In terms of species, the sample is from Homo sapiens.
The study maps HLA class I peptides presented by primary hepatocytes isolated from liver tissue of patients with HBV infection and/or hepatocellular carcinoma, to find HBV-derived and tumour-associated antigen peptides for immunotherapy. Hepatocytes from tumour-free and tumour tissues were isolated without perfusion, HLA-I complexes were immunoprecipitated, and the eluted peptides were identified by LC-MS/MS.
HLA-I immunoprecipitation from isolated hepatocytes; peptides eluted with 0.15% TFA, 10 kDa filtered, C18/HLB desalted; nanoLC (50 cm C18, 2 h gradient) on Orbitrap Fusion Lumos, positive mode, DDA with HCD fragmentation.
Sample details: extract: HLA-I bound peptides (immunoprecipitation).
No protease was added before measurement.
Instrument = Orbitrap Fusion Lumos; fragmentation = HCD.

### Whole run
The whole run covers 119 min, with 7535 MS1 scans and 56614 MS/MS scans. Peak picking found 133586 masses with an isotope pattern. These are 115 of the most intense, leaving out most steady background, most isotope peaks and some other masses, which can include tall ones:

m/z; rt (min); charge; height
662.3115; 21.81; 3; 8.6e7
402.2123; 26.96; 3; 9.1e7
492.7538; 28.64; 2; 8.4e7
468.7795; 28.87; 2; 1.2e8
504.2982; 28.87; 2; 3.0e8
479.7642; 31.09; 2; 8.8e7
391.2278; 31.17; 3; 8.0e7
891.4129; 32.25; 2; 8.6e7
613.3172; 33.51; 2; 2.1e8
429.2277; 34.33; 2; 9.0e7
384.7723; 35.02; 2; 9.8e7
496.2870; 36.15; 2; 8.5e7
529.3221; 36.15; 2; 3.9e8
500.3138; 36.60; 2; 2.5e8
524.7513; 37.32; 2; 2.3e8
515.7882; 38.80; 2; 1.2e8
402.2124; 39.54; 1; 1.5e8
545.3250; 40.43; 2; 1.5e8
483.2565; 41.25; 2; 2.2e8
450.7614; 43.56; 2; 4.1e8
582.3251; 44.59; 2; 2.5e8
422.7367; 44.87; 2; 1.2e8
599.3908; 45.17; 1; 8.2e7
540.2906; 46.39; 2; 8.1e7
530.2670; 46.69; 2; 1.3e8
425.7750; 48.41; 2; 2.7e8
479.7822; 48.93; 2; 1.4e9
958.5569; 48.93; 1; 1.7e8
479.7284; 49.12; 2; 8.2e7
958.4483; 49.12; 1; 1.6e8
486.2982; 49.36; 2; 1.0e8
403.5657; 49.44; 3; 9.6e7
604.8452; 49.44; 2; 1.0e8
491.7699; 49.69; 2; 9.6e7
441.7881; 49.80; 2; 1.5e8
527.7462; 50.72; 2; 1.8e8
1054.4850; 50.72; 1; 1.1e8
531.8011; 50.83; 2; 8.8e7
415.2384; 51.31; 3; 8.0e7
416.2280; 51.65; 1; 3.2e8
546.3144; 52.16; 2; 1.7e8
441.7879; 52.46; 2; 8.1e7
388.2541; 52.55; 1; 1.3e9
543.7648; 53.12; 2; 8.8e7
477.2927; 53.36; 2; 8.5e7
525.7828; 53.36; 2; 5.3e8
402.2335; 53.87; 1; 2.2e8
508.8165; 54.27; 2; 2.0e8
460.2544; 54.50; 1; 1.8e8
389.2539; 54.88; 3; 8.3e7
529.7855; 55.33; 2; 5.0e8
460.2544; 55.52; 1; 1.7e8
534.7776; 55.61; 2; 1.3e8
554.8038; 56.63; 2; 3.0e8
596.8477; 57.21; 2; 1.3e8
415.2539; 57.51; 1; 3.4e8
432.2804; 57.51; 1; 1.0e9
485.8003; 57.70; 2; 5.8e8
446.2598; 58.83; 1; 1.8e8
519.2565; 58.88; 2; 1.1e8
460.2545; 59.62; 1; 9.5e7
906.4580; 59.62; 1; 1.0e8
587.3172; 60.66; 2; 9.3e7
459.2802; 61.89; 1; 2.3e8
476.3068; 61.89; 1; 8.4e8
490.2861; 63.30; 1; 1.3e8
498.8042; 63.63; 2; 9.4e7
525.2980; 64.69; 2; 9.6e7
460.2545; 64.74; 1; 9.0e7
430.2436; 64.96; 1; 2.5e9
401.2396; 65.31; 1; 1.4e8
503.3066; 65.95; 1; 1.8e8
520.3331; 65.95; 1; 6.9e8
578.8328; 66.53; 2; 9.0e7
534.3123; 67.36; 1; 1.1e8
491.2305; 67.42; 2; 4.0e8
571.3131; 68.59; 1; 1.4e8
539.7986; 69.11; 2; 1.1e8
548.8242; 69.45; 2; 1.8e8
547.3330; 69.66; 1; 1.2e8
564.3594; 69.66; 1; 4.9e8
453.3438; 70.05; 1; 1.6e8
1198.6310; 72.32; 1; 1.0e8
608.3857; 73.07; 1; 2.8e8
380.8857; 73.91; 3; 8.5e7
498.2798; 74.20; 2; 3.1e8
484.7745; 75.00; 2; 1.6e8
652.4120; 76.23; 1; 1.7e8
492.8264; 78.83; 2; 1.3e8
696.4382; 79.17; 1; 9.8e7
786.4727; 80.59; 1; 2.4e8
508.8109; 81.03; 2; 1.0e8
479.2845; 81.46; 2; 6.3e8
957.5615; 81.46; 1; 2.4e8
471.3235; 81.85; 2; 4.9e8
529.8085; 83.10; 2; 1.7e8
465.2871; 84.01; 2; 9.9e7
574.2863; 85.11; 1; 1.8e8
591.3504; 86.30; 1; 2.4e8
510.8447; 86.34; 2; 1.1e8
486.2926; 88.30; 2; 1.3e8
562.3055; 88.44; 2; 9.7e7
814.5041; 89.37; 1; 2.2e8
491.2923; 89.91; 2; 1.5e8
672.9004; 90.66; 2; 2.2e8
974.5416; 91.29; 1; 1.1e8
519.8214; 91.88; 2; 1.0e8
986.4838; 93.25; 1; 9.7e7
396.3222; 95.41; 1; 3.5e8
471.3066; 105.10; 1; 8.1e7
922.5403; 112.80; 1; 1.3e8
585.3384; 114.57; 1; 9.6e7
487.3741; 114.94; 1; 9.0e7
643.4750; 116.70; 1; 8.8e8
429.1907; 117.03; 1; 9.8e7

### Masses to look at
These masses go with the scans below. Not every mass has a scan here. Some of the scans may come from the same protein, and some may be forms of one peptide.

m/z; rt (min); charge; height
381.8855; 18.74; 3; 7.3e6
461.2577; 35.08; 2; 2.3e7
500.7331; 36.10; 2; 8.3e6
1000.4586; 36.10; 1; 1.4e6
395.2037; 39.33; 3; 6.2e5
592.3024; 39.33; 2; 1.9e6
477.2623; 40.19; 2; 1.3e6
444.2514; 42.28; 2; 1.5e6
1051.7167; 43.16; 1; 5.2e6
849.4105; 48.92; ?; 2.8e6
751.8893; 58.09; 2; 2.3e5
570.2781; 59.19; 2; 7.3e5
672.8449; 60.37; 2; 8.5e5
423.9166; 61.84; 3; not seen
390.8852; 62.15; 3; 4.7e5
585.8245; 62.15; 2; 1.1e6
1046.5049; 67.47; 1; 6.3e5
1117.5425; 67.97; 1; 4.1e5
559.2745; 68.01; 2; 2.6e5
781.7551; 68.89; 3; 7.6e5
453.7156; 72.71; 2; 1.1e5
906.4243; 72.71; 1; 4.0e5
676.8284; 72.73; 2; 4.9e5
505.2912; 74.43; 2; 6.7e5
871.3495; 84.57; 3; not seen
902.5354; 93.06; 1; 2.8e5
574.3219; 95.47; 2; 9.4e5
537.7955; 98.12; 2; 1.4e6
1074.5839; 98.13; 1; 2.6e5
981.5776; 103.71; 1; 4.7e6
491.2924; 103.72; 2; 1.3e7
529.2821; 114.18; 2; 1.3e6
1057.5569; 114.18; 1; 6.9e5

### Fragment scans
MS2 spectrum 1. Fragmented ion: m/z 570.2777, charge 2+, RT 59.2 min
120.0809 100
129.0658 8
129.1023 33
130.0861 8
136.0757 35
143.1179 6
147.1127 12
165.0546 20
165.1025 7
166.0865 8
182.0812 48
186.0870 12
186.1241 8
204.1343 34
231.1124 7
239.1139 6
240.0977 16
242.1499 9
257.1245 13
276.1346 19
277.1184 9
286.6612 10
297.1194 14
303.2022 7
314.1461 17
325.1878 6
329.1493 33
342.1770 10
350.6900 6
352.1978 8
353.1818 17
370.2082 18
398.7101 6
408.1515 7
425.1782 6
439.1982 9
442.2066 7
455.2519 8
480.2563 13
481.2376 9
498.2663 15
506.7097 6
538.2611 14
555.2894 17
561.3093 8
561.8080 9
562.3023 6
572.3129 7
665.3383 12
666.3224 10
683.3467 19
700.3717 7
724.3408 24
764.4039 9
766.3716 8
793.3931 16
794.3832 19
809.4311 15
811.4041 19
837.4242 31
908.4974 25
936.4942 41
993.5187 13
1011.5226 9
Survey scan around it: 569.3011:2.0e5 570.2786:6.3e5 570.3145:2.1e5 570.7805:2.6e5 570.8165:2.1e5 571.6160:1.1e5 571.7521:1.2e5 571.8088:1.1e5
Marked peaks:
182.0812	y1 +Y
329.1493	y2 +F
257.1245	b2 +QQ
370.2082	b3 +L
498.2663	b4 +Q
555.2894	b5 +G
683.3467	b6 +Q
811.4041	b7 +Q
439.1982	y3-18
239.1139	b2-18
240.0977	b2-17
352.1978	b3-18
353.1818	b3-17
480.2563	b4-18
481.2376	b4-17
538.2611	b5-17
665.3383	b6-18
666.3224	b6-17
793.3931	b7-18
794.3832	b7-17
186.0870	int. QG
242.1499	int. QL
276.1346	int. QF
314.1461	int. QGQ
442.2066	int. QGQQ
120.0809	immonium F
136.0757	immonium Y
Best match: QQLQGQQFY, high
Source protein: Zyxin (ZYX, Q15942)

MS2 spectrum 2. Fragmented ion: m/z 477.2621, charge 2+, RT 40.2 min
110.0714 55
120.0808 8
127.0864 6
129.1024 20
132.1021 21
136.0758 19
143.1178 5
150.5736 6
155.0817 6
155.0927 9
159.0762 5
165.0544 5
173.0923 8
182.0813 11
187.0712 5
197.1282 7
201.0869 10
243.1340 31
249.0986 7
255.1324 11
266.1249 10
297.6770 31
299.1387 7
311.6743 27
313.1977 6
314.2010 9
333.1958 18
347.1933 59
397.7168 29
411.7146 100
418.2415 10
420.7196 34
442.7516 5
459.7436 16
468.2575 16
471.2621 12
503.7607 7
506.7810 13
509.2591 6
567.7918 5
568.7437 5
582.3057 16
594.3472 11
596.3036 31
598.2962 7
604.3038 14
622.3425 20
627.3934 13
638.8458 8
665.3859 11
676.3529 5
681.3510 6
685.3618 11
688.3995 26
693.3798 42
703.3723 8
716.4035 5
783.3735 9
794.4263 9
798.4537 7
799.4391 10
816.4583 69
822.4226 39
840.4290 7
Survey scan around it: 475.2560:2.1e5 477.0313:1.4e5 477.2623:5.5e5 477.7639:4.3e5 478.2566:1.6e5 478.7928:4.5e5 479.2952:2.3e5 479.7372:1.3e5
Marked peaks:
132.1021	y1 +L
688.3995	y6
816.4583	y7 +Q
266.1249	b2 +HQ
509.2591	b4 +RS
255.1324	b4^2
622.3425	b5 +I
311.6743	b5^2
693.3798	b6 +A
347.1933	b6^2
822.4226	b7 +E
411.7146	b7^2
243.1340	y2-18
798.4537	y7-18
799.4391	y7-17
249.0986	b2-17
676.3529	b6-17
594.3472	a5
665.3859	a6
794.4263	a7
468.2575	precursor-18^2
173.0923	int. AE-28
201.0869	int. AE
110.0714	immonium H
Best match: HQRSIAEL, high
Source protein: V-type proton ATPase subunit d 1 (ATP6V0D1, P61421)

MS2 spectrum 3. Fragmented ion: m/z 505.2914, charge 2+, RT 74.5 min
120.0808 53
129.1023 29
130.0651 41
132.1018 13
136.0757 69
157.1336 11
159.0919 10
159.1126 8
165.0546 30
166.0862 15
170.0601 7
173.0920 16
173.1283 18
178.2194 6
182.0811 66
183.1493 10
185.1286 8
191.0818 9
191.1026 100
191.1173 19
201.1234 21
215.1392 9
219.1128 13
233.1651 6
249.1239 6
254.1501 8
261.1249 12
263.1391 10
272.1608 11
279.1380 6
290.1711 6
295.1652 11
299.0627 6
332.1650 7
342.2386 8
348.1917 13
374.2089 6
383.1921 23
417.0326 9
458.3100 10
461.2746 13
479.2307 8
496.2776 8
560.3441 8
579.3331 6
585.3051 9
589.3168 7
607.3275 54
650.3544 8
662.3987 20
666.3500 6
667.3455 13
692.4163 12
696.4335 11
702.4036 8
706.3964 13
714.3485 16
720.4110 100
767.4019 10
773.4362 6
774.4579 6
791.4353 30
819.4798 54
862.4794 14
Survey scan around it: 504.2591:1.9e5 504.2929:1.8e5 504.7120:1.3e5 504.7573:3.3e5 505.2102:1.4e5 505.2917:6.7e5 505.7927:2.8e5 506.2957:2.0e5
Marked peaks:
191.1026	y2 +TA
290.1711	y3 +V
607.3275	b5
720.4110	b6 +I
819.4798	b7 +V
173.0920	y2-18
272.1608	y3-18
589.3168	b5-18
295.1652	b5-18^2
702.4036	b6-18
579.3331	a5
692.4163	a6
348.1917	int. TFV
461.2746	int. TFVI
479.2307	int. MTFV
120.0808	immonium F
Best match: KMTFVIVTA, fairly high
Source protein: Vasopressin V1a receptor (AVPR1A, P37288)

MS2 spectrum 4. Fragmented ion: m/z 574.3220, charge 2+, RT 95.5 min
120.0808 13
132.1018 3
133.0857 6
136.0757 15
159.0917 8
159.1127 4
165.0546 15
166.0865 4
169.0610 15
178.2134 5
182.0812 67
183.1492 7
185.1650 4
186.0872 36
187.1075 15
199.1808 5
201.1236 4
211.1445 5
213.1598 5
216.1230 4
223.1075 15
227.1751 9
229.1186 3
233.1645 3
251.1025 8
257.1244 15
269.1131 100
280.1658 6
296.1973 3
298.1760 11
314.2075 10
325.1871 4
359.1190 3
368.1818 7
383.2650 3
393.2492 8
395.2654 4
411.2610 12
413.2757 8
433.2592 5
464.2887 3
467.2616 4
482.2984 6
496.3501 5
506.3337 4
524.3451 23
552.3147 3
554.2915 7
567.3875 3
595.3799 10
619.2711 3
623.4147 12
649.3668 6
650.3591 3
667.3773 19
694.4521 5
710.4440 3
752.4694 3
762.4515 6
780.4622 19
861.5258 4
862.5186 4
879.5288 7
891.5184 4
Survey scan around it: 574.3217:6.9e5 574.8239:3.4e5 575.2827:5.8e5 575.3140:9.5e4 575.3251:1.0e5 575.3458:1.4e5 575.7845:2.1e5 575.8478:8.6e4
Marked peaks:
182.0812	y1 +Y
269.1131	y2 +S
368.1818	y3 +V
891.5184	y8
186.0872	b2 +GQ
257.1244	b3 +A
467.2616	b5 +PL
554.2915	b6 +S
667.3773	b7 +L
780.4622	b8 +L
879.5288	b9 +V
251.1025	y2-18
169.0610	b2-17
649.3668	b7-18
762.4515	b8-18
861.5258	b9-18
752.4694	a8
159.1127	int. VS-28
183.1492	int. PL-28
185.1650	int. LV-28
187.1075	int. VS
199.1808	int. LL-28
201.1236	int. LS
211.1445	int. PL
213.1598	int. LV
227.1751	int. LL
280.1658	int. PLS-18
296.1973	int. LSL-18
298.1760	int. PLS
314.2075	int. LSL
411.2610	int. PLSL
413.2757	int. SLLV
524.3451	int. PLSLL
623.4147	int. PLSLLV
136.0757	immonium Y
Best match: GQAPLSLLVSY, high
Source protein: Vitamin D-binding protein (GC, P02774)

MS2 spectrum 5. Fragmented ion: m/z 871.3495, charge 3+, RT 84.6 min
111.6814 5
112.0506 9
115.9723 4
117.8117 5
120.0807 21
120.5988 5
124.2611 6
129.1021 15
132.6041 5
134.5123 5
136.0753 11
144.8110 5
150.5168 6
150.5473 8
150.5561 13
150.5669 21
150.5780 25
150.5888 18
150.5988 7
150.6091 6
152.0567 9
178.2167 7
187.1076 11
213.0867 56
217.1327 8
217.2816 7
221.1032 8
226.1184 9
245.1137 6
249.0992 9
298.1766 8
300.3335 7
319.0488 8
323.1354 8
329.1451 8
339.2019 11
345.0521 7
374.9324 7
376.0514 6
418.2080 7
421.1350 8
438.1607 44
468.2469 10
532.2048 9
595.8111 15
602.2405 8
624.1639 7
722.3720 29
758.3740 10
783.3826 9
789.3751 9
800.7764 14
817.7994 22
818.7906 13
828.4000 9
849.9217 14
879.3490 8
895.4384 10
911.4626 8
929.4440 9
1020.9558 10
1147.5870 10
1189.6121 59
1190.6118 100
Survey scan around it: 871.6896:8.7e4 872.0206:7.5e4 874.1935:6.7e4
Marked peaks: no assignments
Best match: none found

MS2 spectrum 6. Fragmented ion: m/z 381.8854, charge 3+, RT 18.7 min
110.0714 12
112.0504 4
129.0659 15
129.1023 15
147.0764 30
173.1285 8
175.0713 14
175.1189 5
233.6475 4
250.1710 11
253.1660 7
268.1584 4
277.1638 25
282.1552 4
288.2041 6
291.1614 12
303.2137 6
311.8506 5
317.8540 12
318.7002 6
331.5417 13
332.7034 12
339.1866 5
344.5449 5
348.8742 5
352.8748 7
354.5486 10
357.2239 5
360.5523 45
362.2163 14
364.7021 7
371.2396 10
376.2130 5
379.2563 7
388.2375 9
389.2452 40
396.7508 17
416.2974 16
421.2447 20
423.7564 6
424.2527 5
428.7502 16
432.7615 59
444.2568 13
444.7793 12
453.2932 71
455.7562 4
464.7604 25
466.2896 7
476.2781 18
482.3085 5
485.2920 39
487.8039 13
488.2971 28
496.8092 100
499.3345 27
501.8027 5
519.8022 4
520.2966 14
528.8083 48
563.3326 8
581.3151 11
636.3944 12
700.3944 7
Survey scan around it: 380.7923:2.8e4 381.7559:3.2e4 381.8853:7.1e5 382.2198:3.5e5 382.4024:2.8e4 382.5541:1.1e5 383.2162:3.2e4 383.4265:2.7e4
Marked peaks:
303.2137	y2 +RK
416.2974	y3 +I
563.3326	y4 +M(+15.99)
700.3944	y5 +H
428.7502	y6^2 +R
485.2920	y7^2 +I
528.8083	y8^2 +S
352.8748	y8^3
175.0713	b2 +SS
444.2568	b4 +IR
581.3151	b5 +H
291.1614	b5^2
129.1023	y1-18
499.3345	y4-64
636.3944	y5-64
396.7508	y6-64^2
453.2932	y7-64^2
496.8092	y8-64^2
519.8022	y8-18^2
520.2966	y8-17^2
282.1552	b5-18^2
147.0764	a2
360.5523	precursor-64^3
376.2130	precursor-17^3
357.2239	int. SIR
110.0714	immonium H
Best match: SSIRHM(+15.99)IRK, high
Source protein: Large ribosomal subunit protein eL28 (RPL28, P46779)

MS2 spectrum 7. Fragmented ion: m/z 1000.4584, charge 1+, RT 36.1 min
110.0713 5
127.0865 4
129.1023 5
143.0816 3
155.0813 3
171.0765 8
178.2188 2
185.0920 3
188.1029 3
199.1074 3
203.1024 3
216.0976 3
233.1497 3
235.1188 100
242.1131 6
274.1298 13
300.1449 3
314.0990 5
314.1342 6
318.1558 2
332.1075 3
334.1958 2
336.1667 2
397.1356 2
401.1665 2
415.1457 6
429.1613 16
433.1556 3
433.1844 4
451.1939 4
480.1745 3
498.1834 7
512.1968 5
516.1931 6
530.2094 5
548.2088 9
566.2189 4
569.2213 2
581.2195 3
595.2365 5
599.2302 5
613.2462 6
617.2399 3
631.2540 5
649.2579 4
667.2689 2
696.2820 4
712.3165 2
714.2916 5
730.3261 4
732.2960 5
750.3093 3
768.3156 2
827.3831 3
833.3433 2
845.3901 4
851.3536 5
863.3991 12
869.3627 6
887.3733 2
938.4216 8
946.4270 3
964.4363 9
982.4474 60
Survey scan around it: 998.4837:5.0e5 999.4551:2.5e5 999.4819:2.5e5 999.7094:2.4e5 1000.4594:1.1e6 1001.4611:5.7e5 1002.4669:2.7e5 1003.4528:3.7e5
Marked peaks:
233.1497	y2 +TL
334.1958	y3 +T
863.3991	y8
235.1188	b2 +HP
336.1667	b3 +T
451.1939	b4 +D
566.2189	b5 +D
667.2689	b6 +T
768.3156	b7 +T
869.3627	b8 +T
845.3901	y8-18
433.1844	b4-18
548.2088	b5-18
649.2579	b6-18
750.3093	b7-18
851.3536	b8-18
982.4474	precursor-18
185.0920	int. TT-18
199.1074	int. PT
203.1024	int. TT
314.0990	int. TDD-18
314.1342	int. PTD
332.1075	int. TDD
429.1613	int. PTDD
433.1556	int. TDDT
530.2094	int. PTDDT
631.2540	int. PTDDTT
110.0713	immonium H
Best match: HPTDDTTTL, high
Source protein: FXYD domain-containing ion transport regulator 5 (FXYD5, Q96DB9)

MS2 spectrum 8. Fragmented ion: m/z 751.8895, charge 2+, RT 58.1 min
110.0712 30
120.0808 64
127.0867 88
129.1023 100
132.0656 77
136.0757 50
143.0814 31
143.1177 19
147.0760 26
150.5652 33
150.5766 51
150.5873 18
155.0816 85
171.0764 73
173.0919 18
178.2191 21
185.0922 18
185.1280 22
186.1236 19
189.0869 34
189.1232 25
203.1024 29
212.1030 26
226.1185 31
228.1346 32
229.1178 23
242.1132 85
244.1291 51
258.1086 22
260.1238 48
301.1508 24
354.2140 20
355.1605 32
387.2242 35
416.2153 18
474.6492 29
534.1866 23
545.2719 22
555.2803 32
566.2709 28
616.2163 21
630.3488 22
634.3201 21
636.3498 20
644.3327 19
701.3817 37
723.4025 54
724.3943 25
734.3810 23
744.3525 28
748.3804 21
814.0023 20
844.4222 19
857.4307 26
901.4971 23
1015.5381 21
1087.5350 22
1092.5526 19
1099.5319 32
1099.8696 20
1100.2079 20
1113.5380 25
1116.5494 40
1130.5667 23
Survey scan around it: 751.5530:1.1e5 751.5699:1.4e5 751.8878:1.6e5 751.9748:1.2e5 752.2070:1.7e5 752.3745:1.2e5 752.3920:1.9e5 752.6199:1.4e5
Marked peaks:
189.1232	y2 +AV
387.2242	y4 +PT
630.3488	y6 +KD
701.3817	y7 +A
901.4971	y9 +SL
1015.5381	y10 +N
1130.5667	y11 +D
189.0869	b2 +TS
260.1238	b3 +A
1116.5494	b11
1113.5380	y11-17
171.0764	b2-18
242.1132	b3-18
1099.5319	b11-17
Best match: TSALDNSLAKDPTAV, high
Source protein: 2-oxoisovalerate dehydrogenase subunit beta, mitochondrial (BCKDHB, P21953)

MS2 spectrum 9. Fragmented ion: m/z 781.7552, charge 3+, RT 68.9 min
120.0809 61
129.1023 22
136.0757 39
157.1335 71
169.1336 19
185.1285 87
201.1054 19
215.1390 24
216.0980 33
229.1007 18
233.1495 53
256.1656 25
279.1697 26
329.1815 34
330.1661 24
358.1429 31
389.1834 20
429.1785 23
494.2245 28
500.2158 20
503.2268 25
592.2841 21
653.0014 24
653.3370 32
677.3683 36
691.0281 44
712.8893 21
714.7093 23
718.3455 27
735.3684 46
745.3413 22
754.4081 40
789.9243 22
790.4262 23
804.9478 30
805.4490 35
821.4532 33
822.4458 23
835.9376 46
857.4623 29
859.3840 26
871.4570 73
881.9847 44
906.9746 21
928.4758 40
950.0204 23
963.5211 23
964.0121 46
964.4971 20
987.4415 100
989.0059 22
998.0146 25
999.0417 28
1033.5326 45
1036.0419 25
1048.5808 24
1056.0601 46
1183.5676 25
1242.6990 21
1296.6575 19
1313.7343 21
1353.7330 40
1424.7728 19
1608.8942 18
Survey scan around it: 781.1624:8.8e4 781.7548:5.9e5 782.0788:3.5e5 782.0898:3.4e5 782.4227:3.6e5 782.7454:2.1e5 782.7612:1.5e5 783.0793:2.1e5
Marked peaks:
233.1495	y2 +TL
735.3684	y7
185.1285	b2 +AL
256.1656	b3 +A
1608.8942	b15
804.9478	b15^2
881.9847	b17^2 +PG
963.5211	b18^2 +Y
999.0417	b19^2 +A
1056.0601	b20^2 +N
215.1390	y2-18
329.1815	y3-18
330.1661	y3-17
718.3455	y7-17
821.4532	y15-18^2
857.4623	y16-17^2
1036.0419	y19-17^2
157.1335	a2
358.1429	int. PME
389.1834	int. PGYA
429.1785	int. APME
500.2158	int. PMEAA
503.2268	int. PGYAN
136.0757	immonium Y
805.4490	b15^2 isotope
Best match: ALAPMEAAKVRIQTQPGYANTL, fairly high
Source protein: Solute carrier family 25 member 3 (SLC25A3, Q00325)

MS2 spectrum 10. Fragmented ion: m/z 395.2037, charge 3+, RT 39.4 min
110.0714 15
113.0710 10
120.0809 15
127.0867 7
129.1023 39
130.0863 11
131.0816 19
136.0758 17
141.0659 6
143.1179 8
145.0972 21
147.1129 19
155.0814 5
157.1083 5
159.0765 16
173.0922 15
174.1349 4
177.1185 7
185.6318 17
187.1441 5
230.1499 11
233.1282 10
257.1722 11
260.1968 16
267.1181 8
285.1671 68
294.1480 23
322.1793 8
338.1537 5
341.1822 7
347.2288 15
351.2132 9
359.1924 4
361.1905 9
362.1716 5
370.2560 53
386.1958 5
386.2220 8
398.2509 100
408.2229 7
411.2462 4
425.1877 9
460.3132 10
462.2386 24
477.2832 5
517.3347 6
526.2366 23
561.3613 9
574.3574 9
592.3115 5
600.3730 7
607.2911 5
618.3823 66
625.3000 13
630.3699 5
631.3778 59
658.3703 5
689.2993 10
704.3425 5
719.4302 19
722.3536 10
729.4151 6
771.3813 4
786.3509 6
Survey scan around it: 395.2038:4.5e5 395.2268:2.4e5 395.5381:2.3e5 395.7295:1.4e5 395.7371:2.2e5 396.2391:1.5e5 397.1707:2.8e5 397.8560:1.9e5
Marked peaks:
147.1129	y1 +K
294.1480	y2 +M(+15.99)
425.1877	y3 +M
526.2366	y4 +T
689.2993	y5 +Y
786.3509	y6 +P
285.1671	b2 +RQ
398.2509	b3 +I
658.3703	b5 +PY
129.1023	y1-18
130.0863	y1-17
230.1499	y2-64
361.1905	y3-64
462.2386	y4-64
625.3000	y5-64
722.3536	y6-64
257.1722	a2
370.2560	a3
630.3699	a5
362.1716	int. PYT
136.0758	immonium Y
Best match: RQIPYTMM(+15.99)K, fairly high
Source protein: Solute carrier family 25 member 3 (SLC25A3, Q00325)

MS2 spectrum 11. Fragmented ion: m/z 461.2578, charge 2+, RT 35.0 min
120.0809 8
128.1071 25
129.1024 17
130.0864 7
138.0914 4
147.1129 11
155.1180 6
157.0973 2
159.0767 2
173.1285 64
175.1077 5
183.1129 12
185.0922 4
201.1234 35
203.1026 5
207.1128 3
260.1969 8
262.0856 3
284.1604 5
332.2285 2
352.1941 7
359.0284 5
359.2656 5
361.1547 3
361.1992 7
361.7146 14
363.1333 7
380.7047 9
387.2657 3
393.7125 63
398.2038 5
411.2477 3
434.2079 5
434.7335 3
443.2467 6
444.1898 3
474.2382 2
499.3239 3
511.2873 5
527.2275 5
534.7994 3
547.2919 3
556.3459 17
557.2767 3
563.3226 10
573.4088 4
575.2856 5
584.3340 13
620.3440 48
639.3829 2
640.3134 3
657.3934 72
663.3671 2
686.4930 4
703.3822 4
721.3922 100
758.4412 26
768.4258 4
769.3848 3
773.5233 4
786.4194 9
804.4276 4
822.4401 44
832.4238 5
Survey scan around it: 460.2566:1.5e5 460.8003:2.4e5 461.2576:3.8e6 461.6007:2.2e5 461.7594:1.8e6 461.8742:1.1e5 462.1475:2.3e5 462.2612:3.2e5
Marked peaks:
147.1129	y1 +K
260.1969	y2 +L
359.2656	y3 +V
563.3226	y5 +GM(+15.99)
620.3440	y6 +G
721.3922	y7 +T
361.1992	y7^2
822.4401	y8 +T
201.1234	b2 +VT
129.1024	y1-18
130.0864	y1-17
499.3239	y5-64
556.3459	y6-64
657.3934	y7-64
703.3822	y7-18
352.1941	y7-18^2
758.4412	y8-64
804.4276	y8-18
183.1129	b2-18
284.1604	b3-18
398.2038	b5-18
173.1285	a2
159.0767	int. TG
175.1077	int. TT-28
185.0922	int. TT-18
203.1026	int. TT
262.0856	int. GGM(+15.99)
361.1547	int. GGM(+15.99)V
363.1333	int. TGGM(+15.99)
Best match: VTTGGM(+15.99)VLK, high
Source protein: Complement C1q subcomponent subunit B (C1QB, P02746)

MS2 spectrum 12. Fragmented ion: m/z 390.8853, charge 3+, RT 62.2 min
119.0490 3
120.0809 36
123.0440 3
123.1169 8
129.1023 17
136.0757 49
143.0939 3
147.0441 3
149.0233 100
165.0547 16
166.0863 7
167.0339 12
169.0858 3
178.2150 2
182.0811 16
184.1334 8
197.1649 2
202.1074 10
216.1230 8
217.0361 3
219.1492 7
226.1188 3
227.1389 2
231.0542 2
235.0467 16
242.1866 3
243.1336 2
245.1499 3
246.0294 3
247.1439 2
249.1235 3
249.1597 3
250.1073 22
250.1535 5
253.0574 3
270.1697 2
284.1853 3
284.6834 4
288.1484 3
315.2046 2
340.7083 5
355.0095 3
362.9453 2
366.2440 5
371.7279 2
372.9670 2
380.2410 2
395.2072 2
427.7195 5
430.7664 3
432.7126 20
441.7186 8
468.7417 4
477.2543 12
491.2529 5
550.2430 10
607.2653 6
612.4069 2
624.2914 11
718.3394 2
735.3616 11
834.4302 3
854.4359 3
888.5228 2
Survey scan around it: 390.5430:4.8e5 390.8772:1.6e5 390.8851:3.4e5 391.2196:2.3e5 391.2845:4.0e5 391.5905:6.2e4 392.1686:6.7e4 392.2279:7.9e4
Marked peaks:
182.0811	y1 +Y
242.1866	b2 +KI
612.4069	b5 +KLE
380.2410	b6^2 +F
888.5228	b7 +E
371.7279	b6-17^2
120.0809	immonium F
136.0757	immonium Y
Best match: KIKLEFETY, high
Source protein: DNA repair protein complementing XP-C cells (XPC, Q01831)

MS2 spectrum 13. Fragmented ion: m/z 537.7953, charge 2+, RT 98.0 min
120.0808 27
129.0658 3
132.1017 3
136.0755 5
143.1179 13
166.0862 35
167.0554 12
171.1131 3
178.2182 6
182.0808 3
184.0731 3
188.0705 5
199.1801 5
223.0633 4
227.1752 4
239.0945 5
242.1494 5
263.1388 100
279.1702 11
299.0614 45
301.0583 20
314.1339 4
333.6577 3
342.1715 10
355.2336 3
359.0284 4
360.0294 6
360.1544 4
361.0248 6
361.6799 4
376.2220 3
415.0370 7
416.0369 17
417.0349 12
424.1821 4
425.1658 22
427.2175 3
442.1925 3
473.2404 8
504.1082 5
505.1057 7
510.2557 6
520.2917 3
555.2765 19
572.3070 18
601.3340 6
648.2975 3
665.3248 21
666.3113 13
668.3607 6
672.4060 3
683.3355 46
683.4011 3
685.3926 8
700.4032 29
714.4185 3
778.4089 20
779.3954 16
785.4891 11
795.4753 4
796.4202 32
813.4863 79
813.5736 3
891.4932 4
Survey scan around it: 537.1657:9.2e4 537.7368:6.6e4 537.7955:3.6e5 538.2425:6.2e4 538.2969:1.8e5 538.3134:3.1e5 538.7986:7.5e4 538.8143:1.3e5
Marked peaks:
166.0862	y1 +F
279.1702	y2 +L
442.1925	b4
555.2765	b5 +L
683.3355	b6 +Q
796.4202	b7 +L
424.1821	b4-18
425.1658	b4-17
665.3248	b6-18
666.3113	b6-17
778.4089	b7-18
779.3954	b7-17
891.4932	b8-18
314.1339	int. PTD
355.2336	int. LQL
427.2175	int. PTDL
668.3607	int. PTDLQL
120.0808	immonium F
Best match: QPTDLQLLF, high
Source protein: Myotubularin-related protein 10 (MTMR10, Q9NXD2)

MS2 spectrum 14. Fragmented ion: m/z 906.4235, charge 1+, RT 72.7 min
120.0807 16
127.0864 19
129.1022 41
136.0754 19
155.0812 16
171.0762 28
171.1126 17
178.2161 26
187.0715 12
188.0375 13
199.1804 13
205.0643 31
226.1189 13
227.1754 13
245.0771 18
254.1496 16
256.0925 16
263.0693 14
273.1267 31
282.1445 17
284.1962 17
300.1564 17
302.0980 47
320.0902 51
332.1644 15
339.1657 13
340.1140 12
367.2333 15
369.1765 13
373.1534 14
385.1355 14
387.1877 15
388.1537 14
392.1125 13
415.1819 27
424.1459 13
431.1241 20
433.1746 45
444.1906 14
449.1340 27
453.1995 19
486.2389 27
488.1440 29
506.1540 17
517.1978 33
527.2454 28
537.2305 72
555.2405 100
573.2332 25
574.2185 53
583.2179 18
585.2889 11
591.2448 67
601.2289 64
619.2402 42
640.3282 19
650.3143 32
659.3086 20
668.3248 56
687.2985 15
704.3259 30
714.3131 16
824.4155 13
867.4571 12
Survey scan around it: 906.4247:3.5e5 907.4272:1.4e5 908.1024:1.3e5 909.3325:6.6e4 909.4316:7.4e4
Marked peaks:
205.0643	b2 +GM(+15.99)
320.0902	b3 +D
449.1340	b4 +E
506.1540	b5 +G
619.2402	b6 +L
256.0925	b3-64
385.1355	b4-64
431.1241	b4-18
488.1440	b5-18
555.2405	b6-64
601.2289	b6-18
668.3248	b7-64
714.3131	b7-18
591.2448	a6
Best match: GM(+15.99)DEGLLGV, high
Source protein: Peptidyl-prolyl cis-trans isomerase FKBP9 (FKBP9, O95302)

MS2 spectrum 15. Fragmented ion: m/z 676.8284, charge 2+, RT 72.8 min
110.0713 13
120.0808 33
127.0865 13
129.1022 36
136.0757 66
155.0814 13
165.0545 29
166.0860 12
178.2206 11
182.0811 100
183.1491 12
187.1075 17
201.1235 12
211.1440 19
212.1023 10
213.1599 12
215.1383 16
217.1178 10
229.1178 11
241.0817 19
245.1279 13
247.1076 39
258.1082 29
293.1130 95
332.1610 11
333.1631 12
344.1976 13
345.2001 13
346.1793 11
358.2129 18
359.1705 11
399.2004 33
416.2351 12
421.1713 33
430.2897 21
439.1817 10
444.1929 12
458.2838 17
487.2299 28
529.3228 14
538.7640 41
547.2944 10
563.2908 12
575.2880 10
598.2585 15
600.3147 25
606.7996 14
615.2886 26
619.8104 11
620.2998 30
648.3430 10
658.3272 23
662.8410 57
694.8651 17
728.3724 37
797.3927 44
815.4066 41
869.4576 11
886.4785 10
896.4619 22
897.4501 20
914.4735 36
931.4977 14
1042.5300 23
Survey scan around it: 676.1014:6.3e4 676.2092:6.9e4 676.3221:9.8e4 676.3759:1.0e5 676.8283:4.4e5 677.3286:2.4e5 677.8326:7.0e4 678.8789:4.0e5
Marked peaks:
182.0811	y1 +Y
439.1817	y3 +QE
211.1440	b2 +LP
600.3147	b5 +NFQ
728.3724	b6 +Q
815.4066	b7 +S
914.4735	b8 +V
1042.5300	b9 +Q
293.1130	y2-18
421.1713	y3-18
797.3927	b7-18
896.4619	b8-18
897.4501	b8-17
183.1491	a2
886.4785	a8
187.1075	int. SV
212.1023	int. PN
258.1082	int. QE
359.1705	int. PNF
487.2299	int. PNFQ
615.2886	int. PNFQQ
120.0808	immonium F
136.0757	immonium Y
Best match: LPNFQQSVQEY, high
Source protein: Zinc phosphodiesterase ELAC protein 2 (ELAC2, Q9BQ52)

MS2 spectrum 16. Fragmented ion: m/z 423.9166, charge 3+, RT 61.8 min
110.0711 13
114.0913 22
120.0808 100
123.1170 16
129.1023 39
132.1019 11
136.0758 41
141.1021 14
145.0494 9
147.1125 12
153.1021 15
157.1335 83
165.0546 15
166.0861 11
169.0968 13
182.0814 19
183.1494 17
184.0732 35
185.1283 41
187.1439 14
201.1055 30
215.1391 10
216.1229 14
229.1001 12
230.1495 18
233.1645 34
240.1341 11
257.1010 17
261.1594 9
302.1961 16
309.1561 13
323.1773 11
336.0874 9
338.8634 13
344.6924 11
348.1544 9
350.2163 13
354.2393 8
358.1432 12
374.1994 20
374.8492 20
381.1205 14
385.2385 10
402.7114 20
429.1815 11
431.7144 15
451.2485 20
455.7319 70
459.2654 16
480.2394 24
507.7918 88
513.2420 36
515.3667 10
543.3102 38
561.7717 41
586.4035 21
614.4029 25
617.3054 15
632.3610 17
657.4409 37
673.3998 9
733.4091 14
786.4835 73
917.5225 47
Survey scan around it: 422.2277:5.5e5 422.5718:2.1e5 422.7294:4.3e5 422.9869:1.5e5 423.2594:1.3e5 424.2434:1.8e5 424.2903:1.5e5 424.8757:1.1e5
Marked peaks:
132.1019	y1 +I
515.3667	y4 +KVR
586.4035	y5 +A
657.4409	y6 +A
786.4835	y7 +E
917.5225	y8 +M
459.2654	y8^2
507.7918	y9^2 +P
338.8634	y9^3
543.3102	y10^2 +A
185.1283	b2 +AL
114.0913	y1-18
157.1335	a2
358.1432	int. PME
429.1815	int. APME
Best match: ALAPMEAAKVRI, high
Source protein: Solute carrier family 25 member 3 (SLC25A3, Q00325)

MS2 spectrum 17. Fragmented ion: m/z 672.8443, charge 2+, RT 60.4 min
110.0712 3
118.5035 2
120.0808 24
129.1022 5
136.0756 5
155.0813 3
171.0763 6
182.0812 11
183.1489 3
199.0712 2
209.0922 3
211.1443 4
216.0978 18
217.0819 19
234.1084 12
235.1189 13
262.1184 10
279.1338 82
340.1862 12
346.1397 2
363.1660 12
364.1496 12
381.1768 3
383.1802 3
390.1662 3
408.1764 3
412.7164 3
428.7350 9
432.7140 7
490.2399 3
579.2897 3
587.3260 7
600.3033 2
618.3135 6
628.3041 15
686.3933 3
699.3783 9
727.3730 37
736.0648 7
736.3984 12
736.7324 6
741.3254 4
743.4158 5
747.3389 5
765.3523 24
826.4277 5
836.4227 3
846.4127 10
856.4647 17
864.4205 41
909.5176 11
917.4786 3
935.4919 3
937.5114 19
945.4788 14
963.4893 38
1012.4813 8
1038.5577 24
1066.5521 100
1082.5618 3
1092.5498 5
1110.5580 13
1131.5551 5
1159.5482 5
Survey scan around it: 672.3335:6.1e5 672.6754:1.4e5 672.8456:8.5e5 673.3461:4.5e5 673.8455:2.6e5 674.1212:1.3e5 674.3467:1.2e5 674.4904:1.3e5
Marked peaks:
182.0812	y1 +Y
279.1338	y2 +P
408.1764	y3 +E
618.3135	y5 +PI
628.3041	b6
727.3730	b7 +V
412.7164	b8^2 +P
937.5114	b9 +I
1066.5521	b10 +E
390.1662	y3-18
600.3033	y5-18
699.3783	a7
909.5176	a9
1038.5577	a10
340.1862	int. PIE
136.0756	immonium Y
Best match: RAAAEEVPIEPY, high
Source protein: 2-oxoisovalerate dehydrogenase subunit beta, mitochondrial (BCKDHB, P21953)
Likely also present: HPSSVAGEVVFNT/2 at m/z 672.33, with y2 234.1084, b2 235.1189, y3 381.1768, b6 579.2897, b8 765.3523, b9 864.4205, b10 963.4893, b11 1110.5580

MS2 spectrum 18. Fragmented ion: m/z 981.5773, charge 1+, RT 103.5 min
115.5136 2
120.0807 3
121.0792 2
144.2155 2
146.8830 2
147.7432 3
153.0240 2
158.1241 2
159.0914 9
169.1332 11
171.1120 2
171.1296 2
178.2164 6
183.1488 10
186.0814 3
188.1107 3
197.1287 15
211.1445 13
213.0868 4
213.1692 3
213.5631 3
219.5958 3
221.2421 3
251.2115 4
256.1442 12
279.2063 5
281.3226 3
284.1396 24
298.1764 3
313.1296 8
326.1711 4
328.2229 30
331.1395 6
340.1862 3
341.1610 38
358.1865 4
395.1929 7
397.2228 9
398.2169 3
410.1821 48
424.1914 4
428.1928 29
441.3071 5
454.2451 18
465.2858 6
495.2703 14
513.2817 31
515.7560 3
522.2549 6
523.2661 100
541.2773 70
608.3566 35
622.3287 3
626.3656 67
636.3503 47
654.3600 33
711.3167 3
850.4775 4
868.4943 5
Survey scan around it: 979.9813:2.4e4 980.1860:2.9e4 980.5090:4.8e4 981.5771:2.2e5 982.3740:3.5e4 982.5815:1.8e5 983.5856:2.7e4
Marked peaks:
328.2229	y3 +PVL
441.3071	y4 +I
868.4943	y8
211.1445	b2 +IP
397.2228	b3 +W
454.2451	b4 +G
541.2773	b5 +S
654.3600	b6 +I
850.4775	b8 +PV
523.2661	b5-18
636.3503	b6-18
183.1488	a2
513.2817	a5
626.3656	a6
169.1332	int. PV-28
197.1287	int. PV
256.1442	int. PW-28
284.1396	int. PW
298.1764	int. SIP
313.1296	int. WGS-18
331.1395	int. WGS
341.1610	int. PWG
428.1928	int. PWGS
159.0914	immonium W
Best match: IPWGSIPVL, high
Source protein: Complement C1q subcomponent subunit B (C1QB, P02746)

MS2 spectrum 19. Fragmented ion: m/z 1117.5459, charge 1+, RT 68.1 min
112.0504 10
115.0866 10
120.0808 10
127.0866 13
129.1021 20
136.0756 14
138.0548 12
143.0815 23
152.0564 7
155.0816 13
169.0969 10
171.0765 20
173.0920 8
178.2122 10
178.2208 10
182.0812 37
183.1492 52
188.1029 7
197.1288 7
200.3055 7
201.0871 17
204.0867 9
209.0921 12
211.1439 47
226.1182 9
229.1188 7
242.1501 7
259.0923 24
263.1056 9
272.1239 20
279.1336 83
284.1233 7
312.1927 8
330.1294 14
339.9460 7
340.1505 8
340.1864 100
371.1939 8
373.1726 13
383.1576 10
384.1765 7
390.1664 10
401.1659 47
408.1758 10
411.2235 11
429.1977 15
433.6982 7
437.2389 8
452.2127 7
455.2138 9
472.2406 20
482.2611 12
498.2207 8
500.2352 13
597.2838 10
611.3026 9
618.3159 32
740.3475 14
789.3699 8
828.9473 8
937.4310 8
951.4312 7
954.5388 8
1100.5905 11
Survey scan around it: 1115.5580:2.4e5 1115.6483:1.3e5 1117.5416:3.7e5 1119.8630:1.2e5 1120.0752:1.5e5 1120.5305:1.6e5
Compared with scan 17, this peptide measures about 227.14 Da lighter. Recurring here: scan 17's y1, y2, y3 and y5. Moved by the same mass: scan 17's b6 to 401.1659 (b4 here), b7 to 500.2352 (b5 here).
Marked peaks:
182.0812	y1 +Y
279.1336	y2 +P
408.1758	y3 +E
618.3159	y5 +PI
143.0815	b2 +AA
272.1239	b3 +E
401.1659	b4 +E
500.2352	b5 +V
597.2838	b6 +P
390.1664	y3-18
115.0866	a2
373.1726	a4
472.2406	a5
330.1294	int. AEE
340.1864	int. PIE
429.1977	int. AEEV
437.2389	int. PIEP
455.2138	int. EEVP
136.0756	immonium Y
Best match: AAEEVPIEPY, high
Source protein: 2-oxoisovalerate dehydrogenase subunit beta, mitochondrial (BCKDHB, P21953)

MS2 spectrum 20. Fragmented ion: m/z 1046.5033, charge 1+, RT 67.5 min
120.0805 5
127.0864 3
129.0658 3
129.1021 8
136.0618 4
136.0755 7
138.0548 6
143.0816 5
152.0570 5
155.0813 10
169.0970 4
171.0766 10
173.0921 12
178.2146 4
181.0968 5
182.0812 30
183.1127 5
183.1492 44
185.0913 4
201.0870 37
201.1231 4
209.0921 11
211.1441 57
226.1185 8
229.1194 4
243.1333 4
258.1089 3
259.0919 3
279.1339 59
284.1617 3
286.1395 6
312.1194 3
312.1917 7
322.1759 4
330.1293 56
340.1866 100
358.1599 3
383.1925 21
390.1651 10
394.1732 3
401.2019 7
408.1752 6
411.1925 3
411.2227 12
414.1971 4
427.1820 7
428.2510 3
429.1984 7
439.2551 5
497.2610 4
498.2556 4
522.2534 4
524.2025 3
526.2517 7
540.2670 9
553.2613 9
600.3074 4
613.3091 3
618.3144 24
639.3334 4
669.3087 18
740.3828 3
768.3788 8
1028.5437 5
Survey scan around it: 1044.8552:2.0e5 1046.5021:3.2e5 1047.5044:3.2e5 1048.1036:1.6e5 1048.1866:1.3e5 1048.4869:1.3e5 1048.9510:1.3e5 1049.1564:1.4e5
Compared with scan 19, this peptide measures about 71.04 Da lighter. Shared peaks include that scan's y1, y2, y3 and y5. Shifted by that mass: that scan's b3 to 201.0870 (b2 here), b4 to 330.1293 (b3 here), b5 to 429.1984 (b4 here), b6 to 526.2517 (b5 here).
Marked peaks:
182.0812	y1 +Y
279.1339	y2 +P
408.1752	y3 +E
618.3144	y5 +PI
201.0870	b2 +AE
330.1293	b3 +E
429.1984	b4 +V
526.2517	b5 +P
639.3334	b6 +I
768.3788	b7 +E
390.1651	y3-18
600.3074	y5-18
173.0921	a2
401.2019	a4
498.2556	a5
740.3828	a7
322.1759	int. PIE-18
340.1866	int. PIE
358.1599	int. EEV
439.2551	int. EVPI
136.0755	immonium Y
Best match: AEEVPIEPY, high
Source protein: 2-oxoisovalerate dehydrogenase subunit beta, mitochondrial (BCKDHB, P21953)

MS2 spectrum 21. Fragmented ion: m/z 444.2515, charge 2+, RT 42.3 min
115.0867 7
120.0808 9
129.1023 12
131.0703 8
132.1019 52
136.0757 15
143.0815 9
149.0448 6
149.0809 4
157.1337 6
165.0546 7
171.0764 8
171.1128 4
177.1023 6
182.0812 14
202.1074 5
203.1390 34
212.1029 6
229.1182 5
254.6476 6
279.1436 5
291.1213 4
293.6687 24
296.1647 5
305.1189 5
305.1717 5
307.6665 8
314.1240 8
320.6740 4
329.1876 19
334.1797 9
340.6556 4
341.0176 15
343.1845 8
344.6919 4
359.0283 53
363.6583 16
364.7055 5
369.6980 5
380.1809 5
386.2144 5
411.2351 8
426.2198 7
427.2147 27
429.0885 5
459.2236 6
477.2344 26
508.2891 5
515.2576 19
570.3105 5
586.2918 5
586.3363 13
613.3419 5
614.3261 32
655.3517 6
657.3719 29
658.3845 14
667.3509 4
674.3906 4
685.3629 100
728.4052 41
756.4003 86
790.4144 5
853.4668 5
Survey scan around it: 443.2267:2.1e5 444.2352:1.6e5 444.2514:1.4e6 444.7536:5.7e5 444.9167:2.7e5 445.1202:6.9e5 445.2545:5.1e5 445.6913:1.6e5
Marked peaks:
132.1019	y1 +L
203.1390	y2 +A
658.3845	y6
386.2144	b3 +TQR
515.2576	b4 +E
614.3261	b5 +V
307.6665	b5^2
685.3629	b6 +A
343.1845	b6^2
756.4003	b7 +A
212.1029	b2-18
667.3509	b6-18
334.1797	b6-18^2
369.6980	b7-18^2
657.3719	a6
728.4052	a7
115.0867	int. AA-28
143.0815	int. AA
171.1128	int. VA
229.1182	int. EV
Best match: TQREVAAL, high
Source protein: Ribosomal protein S6 kinase alpha-4 (RPS6KA4, O75676)

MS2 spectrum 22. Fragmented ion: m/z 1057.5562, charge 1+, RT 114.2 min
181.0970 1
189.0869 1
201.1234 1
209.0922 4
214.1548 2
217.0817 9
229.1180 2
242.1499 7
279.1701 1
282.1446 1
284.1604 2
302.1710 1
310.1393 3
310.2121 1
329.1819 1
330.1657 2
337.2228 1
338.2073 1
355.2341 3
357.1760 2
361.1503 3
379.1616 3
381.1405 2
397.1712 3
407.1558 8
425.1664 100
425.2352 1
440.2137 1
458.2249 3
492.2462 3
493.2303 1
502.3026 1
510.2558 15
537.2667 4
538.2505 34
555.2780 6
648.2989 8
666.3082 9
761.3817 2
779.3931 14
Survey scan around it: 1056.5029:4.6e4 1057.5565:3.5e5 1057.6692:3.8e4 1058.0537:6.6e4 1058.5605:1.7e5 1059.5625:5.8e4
Relative to scan 13, this peptide measures about 17.03 Da lighter. Shared peaks include scan 13's y2. Moved by the same mass: scan 13's b4 to 425.1664, b5 to 538.2505, b6 to 666.3082, b7 to 779.3931.
Marked peaks:
279.1701	y2 +LF
209.0922	b2 +(-17.03)-QP
310.1393	b3 +T
425.1664	b4 +D
538.2505	b5 +L
666.3082	b6 +Q
779.3931	b7 +L
502.3026	y4-18
407.1558	b4-18
648.2989	b6-18
761.3817	b7-18
181.0970	a2
282.1446	a3
397.1712	a4
510.2558	a5
189.0869	int. TD-28
201.1234	int. DL-28
214.1548	int. LQ-28
217.0817	int. TD
229.1180	int. DL
242.1499	int. LQ
330.1657	int. TDL
355.2341	int. LQL
357.1760	int. DLQ
458.2249	int. TDLQ
555.2780	int. PTDLQ
Best match: (-17.03)-QPTDLQLLF, high
Source protein: Myotubularin-related protein 10 (MTMR10, Q9NXD2)

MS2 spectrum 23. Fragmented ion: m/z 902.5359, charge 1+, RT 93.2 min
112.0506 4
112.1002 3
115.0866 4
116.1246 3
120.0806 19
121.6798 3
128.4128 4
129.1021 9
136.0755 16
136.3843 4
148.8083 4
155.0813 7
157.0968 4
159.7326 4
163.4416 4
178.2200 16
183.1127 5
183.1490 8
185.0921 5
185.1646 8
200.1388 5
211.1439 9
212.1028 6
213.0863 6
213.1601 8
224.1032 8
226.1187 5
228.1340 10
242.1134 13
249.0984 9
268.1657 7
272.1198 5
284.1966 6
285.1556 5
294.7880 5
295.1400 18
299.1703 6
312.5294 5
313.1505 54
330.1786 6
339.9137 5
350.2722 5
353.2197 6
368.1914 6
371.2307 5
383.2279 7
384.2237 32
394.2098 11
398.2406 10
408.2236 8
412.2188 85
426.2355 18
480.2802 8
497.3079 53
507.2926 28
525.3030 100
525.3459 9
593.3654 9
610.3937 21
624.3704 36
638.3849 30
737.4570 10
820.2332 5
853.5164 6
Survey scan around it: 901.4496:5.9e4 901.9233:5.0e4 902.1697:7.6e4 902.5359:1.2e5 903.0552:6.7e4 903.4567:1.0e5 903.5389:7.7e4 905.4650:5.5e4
Marked peaks:
211.1439	b2 +IP
268.1657	b3 +G
426.2355	b5 +SA
525.3030	b6 +V
638.3849	b7 +L
737.4570	b8 +V
408.2236	b5-18
507.2926	b6-18
183.1490	a2
398.2406	a5
497.3079	a6
610.3937	a7
224.1032	int. PGS-18
242.1134	int. PGS
284.1966	int. AVL
313.1505	int. PGSA
371.2307	int. SAVL
412.2188	int. PGSAV
120.0806	immonium F
Best match: IPGSAVLVF, high
Source protein: Peptidyl-prolyl cis-trans isomerase FKBP9 (FKBP9, O95302)

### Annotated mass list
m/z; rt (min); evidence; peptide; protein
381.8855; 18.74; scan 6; SSIRHM(+15.99)IRK; RPL28
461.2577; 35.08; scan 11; VTTGGM(+15.99)VLK; C1QB
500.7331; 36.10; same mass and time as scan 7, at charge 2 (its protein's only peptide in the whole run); HPTDDTTTL; FXYD5 (rests on one peptide)
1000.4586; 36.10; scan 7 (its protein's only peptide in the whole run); HPTDDTTTL; FXYD5 (rests on one peptide)
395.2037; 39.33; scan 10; RQIPYTMM(+15.99)K; SLC25A3
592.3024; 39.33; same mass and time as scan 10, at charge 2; RQIPYTMM(+15.99)K; SLC25A3
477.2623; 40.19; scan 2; HQRSIAEL; ATP6V0D1
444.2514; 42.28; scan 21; TQREVAAL; RPS6KA4
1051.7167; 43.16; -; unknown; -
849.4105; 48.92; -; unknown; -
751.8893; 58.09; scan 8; TSALDNSLAKDPTAV; BCKDHB
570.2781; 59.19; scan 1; QQLQGQQFY; ZYX
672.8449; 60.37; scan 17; RAAAEEVPIEPY; BCKDHB
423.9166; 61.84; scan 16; ALAPMEAAKVRI; SLC25A3
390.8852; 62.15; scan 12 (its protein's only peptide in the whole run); KIKLEFETY; XPC (rests on one peptide)
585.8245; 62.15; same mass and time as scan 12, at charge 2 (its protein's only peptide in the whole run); KIKLEFETY; XPC (rests on one peptide)
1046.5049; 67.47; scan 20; AEEVPIEPY; BCKDHB
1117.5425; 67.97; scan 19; AAEEVPIEPY; BCKDHB
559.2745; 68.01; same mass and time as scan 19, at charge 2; AAEEVPIEPY; BCKDHB
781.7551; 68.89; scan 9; ALAPMEAAKVRIQTQPGYANTL; SLC25A3
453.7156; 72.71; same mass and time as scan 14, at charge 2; GM(+15.99)DEGLLGV; FKBP9
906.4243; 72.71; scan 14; GM(+15.99)DEGLLGV; FKBP9
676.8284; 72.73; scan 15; LPNFQQSVQEY; ELAC2
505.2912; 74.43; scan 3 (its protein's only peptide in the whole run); KMTFVIVTA; AVPR1A (rests on one peptide)
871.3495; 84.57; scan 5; unknown; -
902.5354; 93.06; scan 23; IPGSAVLVF; FKBP9
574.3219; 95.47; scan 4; GQAPLSLLVSY; GC
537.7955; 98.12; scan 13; QPTDLQLLF; MTMR10
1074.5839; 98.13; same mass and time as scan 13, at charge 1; QPTDLQLLF; MTMR10
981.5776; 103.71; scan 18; IPWGSIPVL; C1QB
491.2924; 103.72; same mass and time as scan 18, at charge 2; IPWGSIPVL; C1QB
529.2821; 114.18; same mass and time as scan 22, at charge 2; (-17.03)-QPTDLQLLF; MTMR10
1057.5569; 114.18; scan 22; (-17.03)-QPTDLQLLF; MTMR10

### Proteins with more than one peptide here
- Scans 8, 17, 19 and 20: 4 peptides of 2-oxoisovalerate dehydrogenase subunit beta, mitochondrial (BCKDHB, P21953). These scans cover residues 78-92 and 245-256 of its 392 residues.
- Scans 9, 10 and 16: 3 peptides of Solute carrier family 25 member 3 (SLC25A3, Q00325). These scans cover residues 179-200 and 226-234 of its 362 residues.
- Scans 11 and 18: 2 peptides of Complement C1q subcomponent subunit B (C1QB, P02746). These scans cover residues 5-13 and 207-215 of its 253 residues.
- Scans 14 and 23: 2 peptides of Peptidyl-prolyl cis-trans isomerase FKBP9 (FKBP9, O95302). These scans cover residues 317-325 and 349-357 of its 570 residues.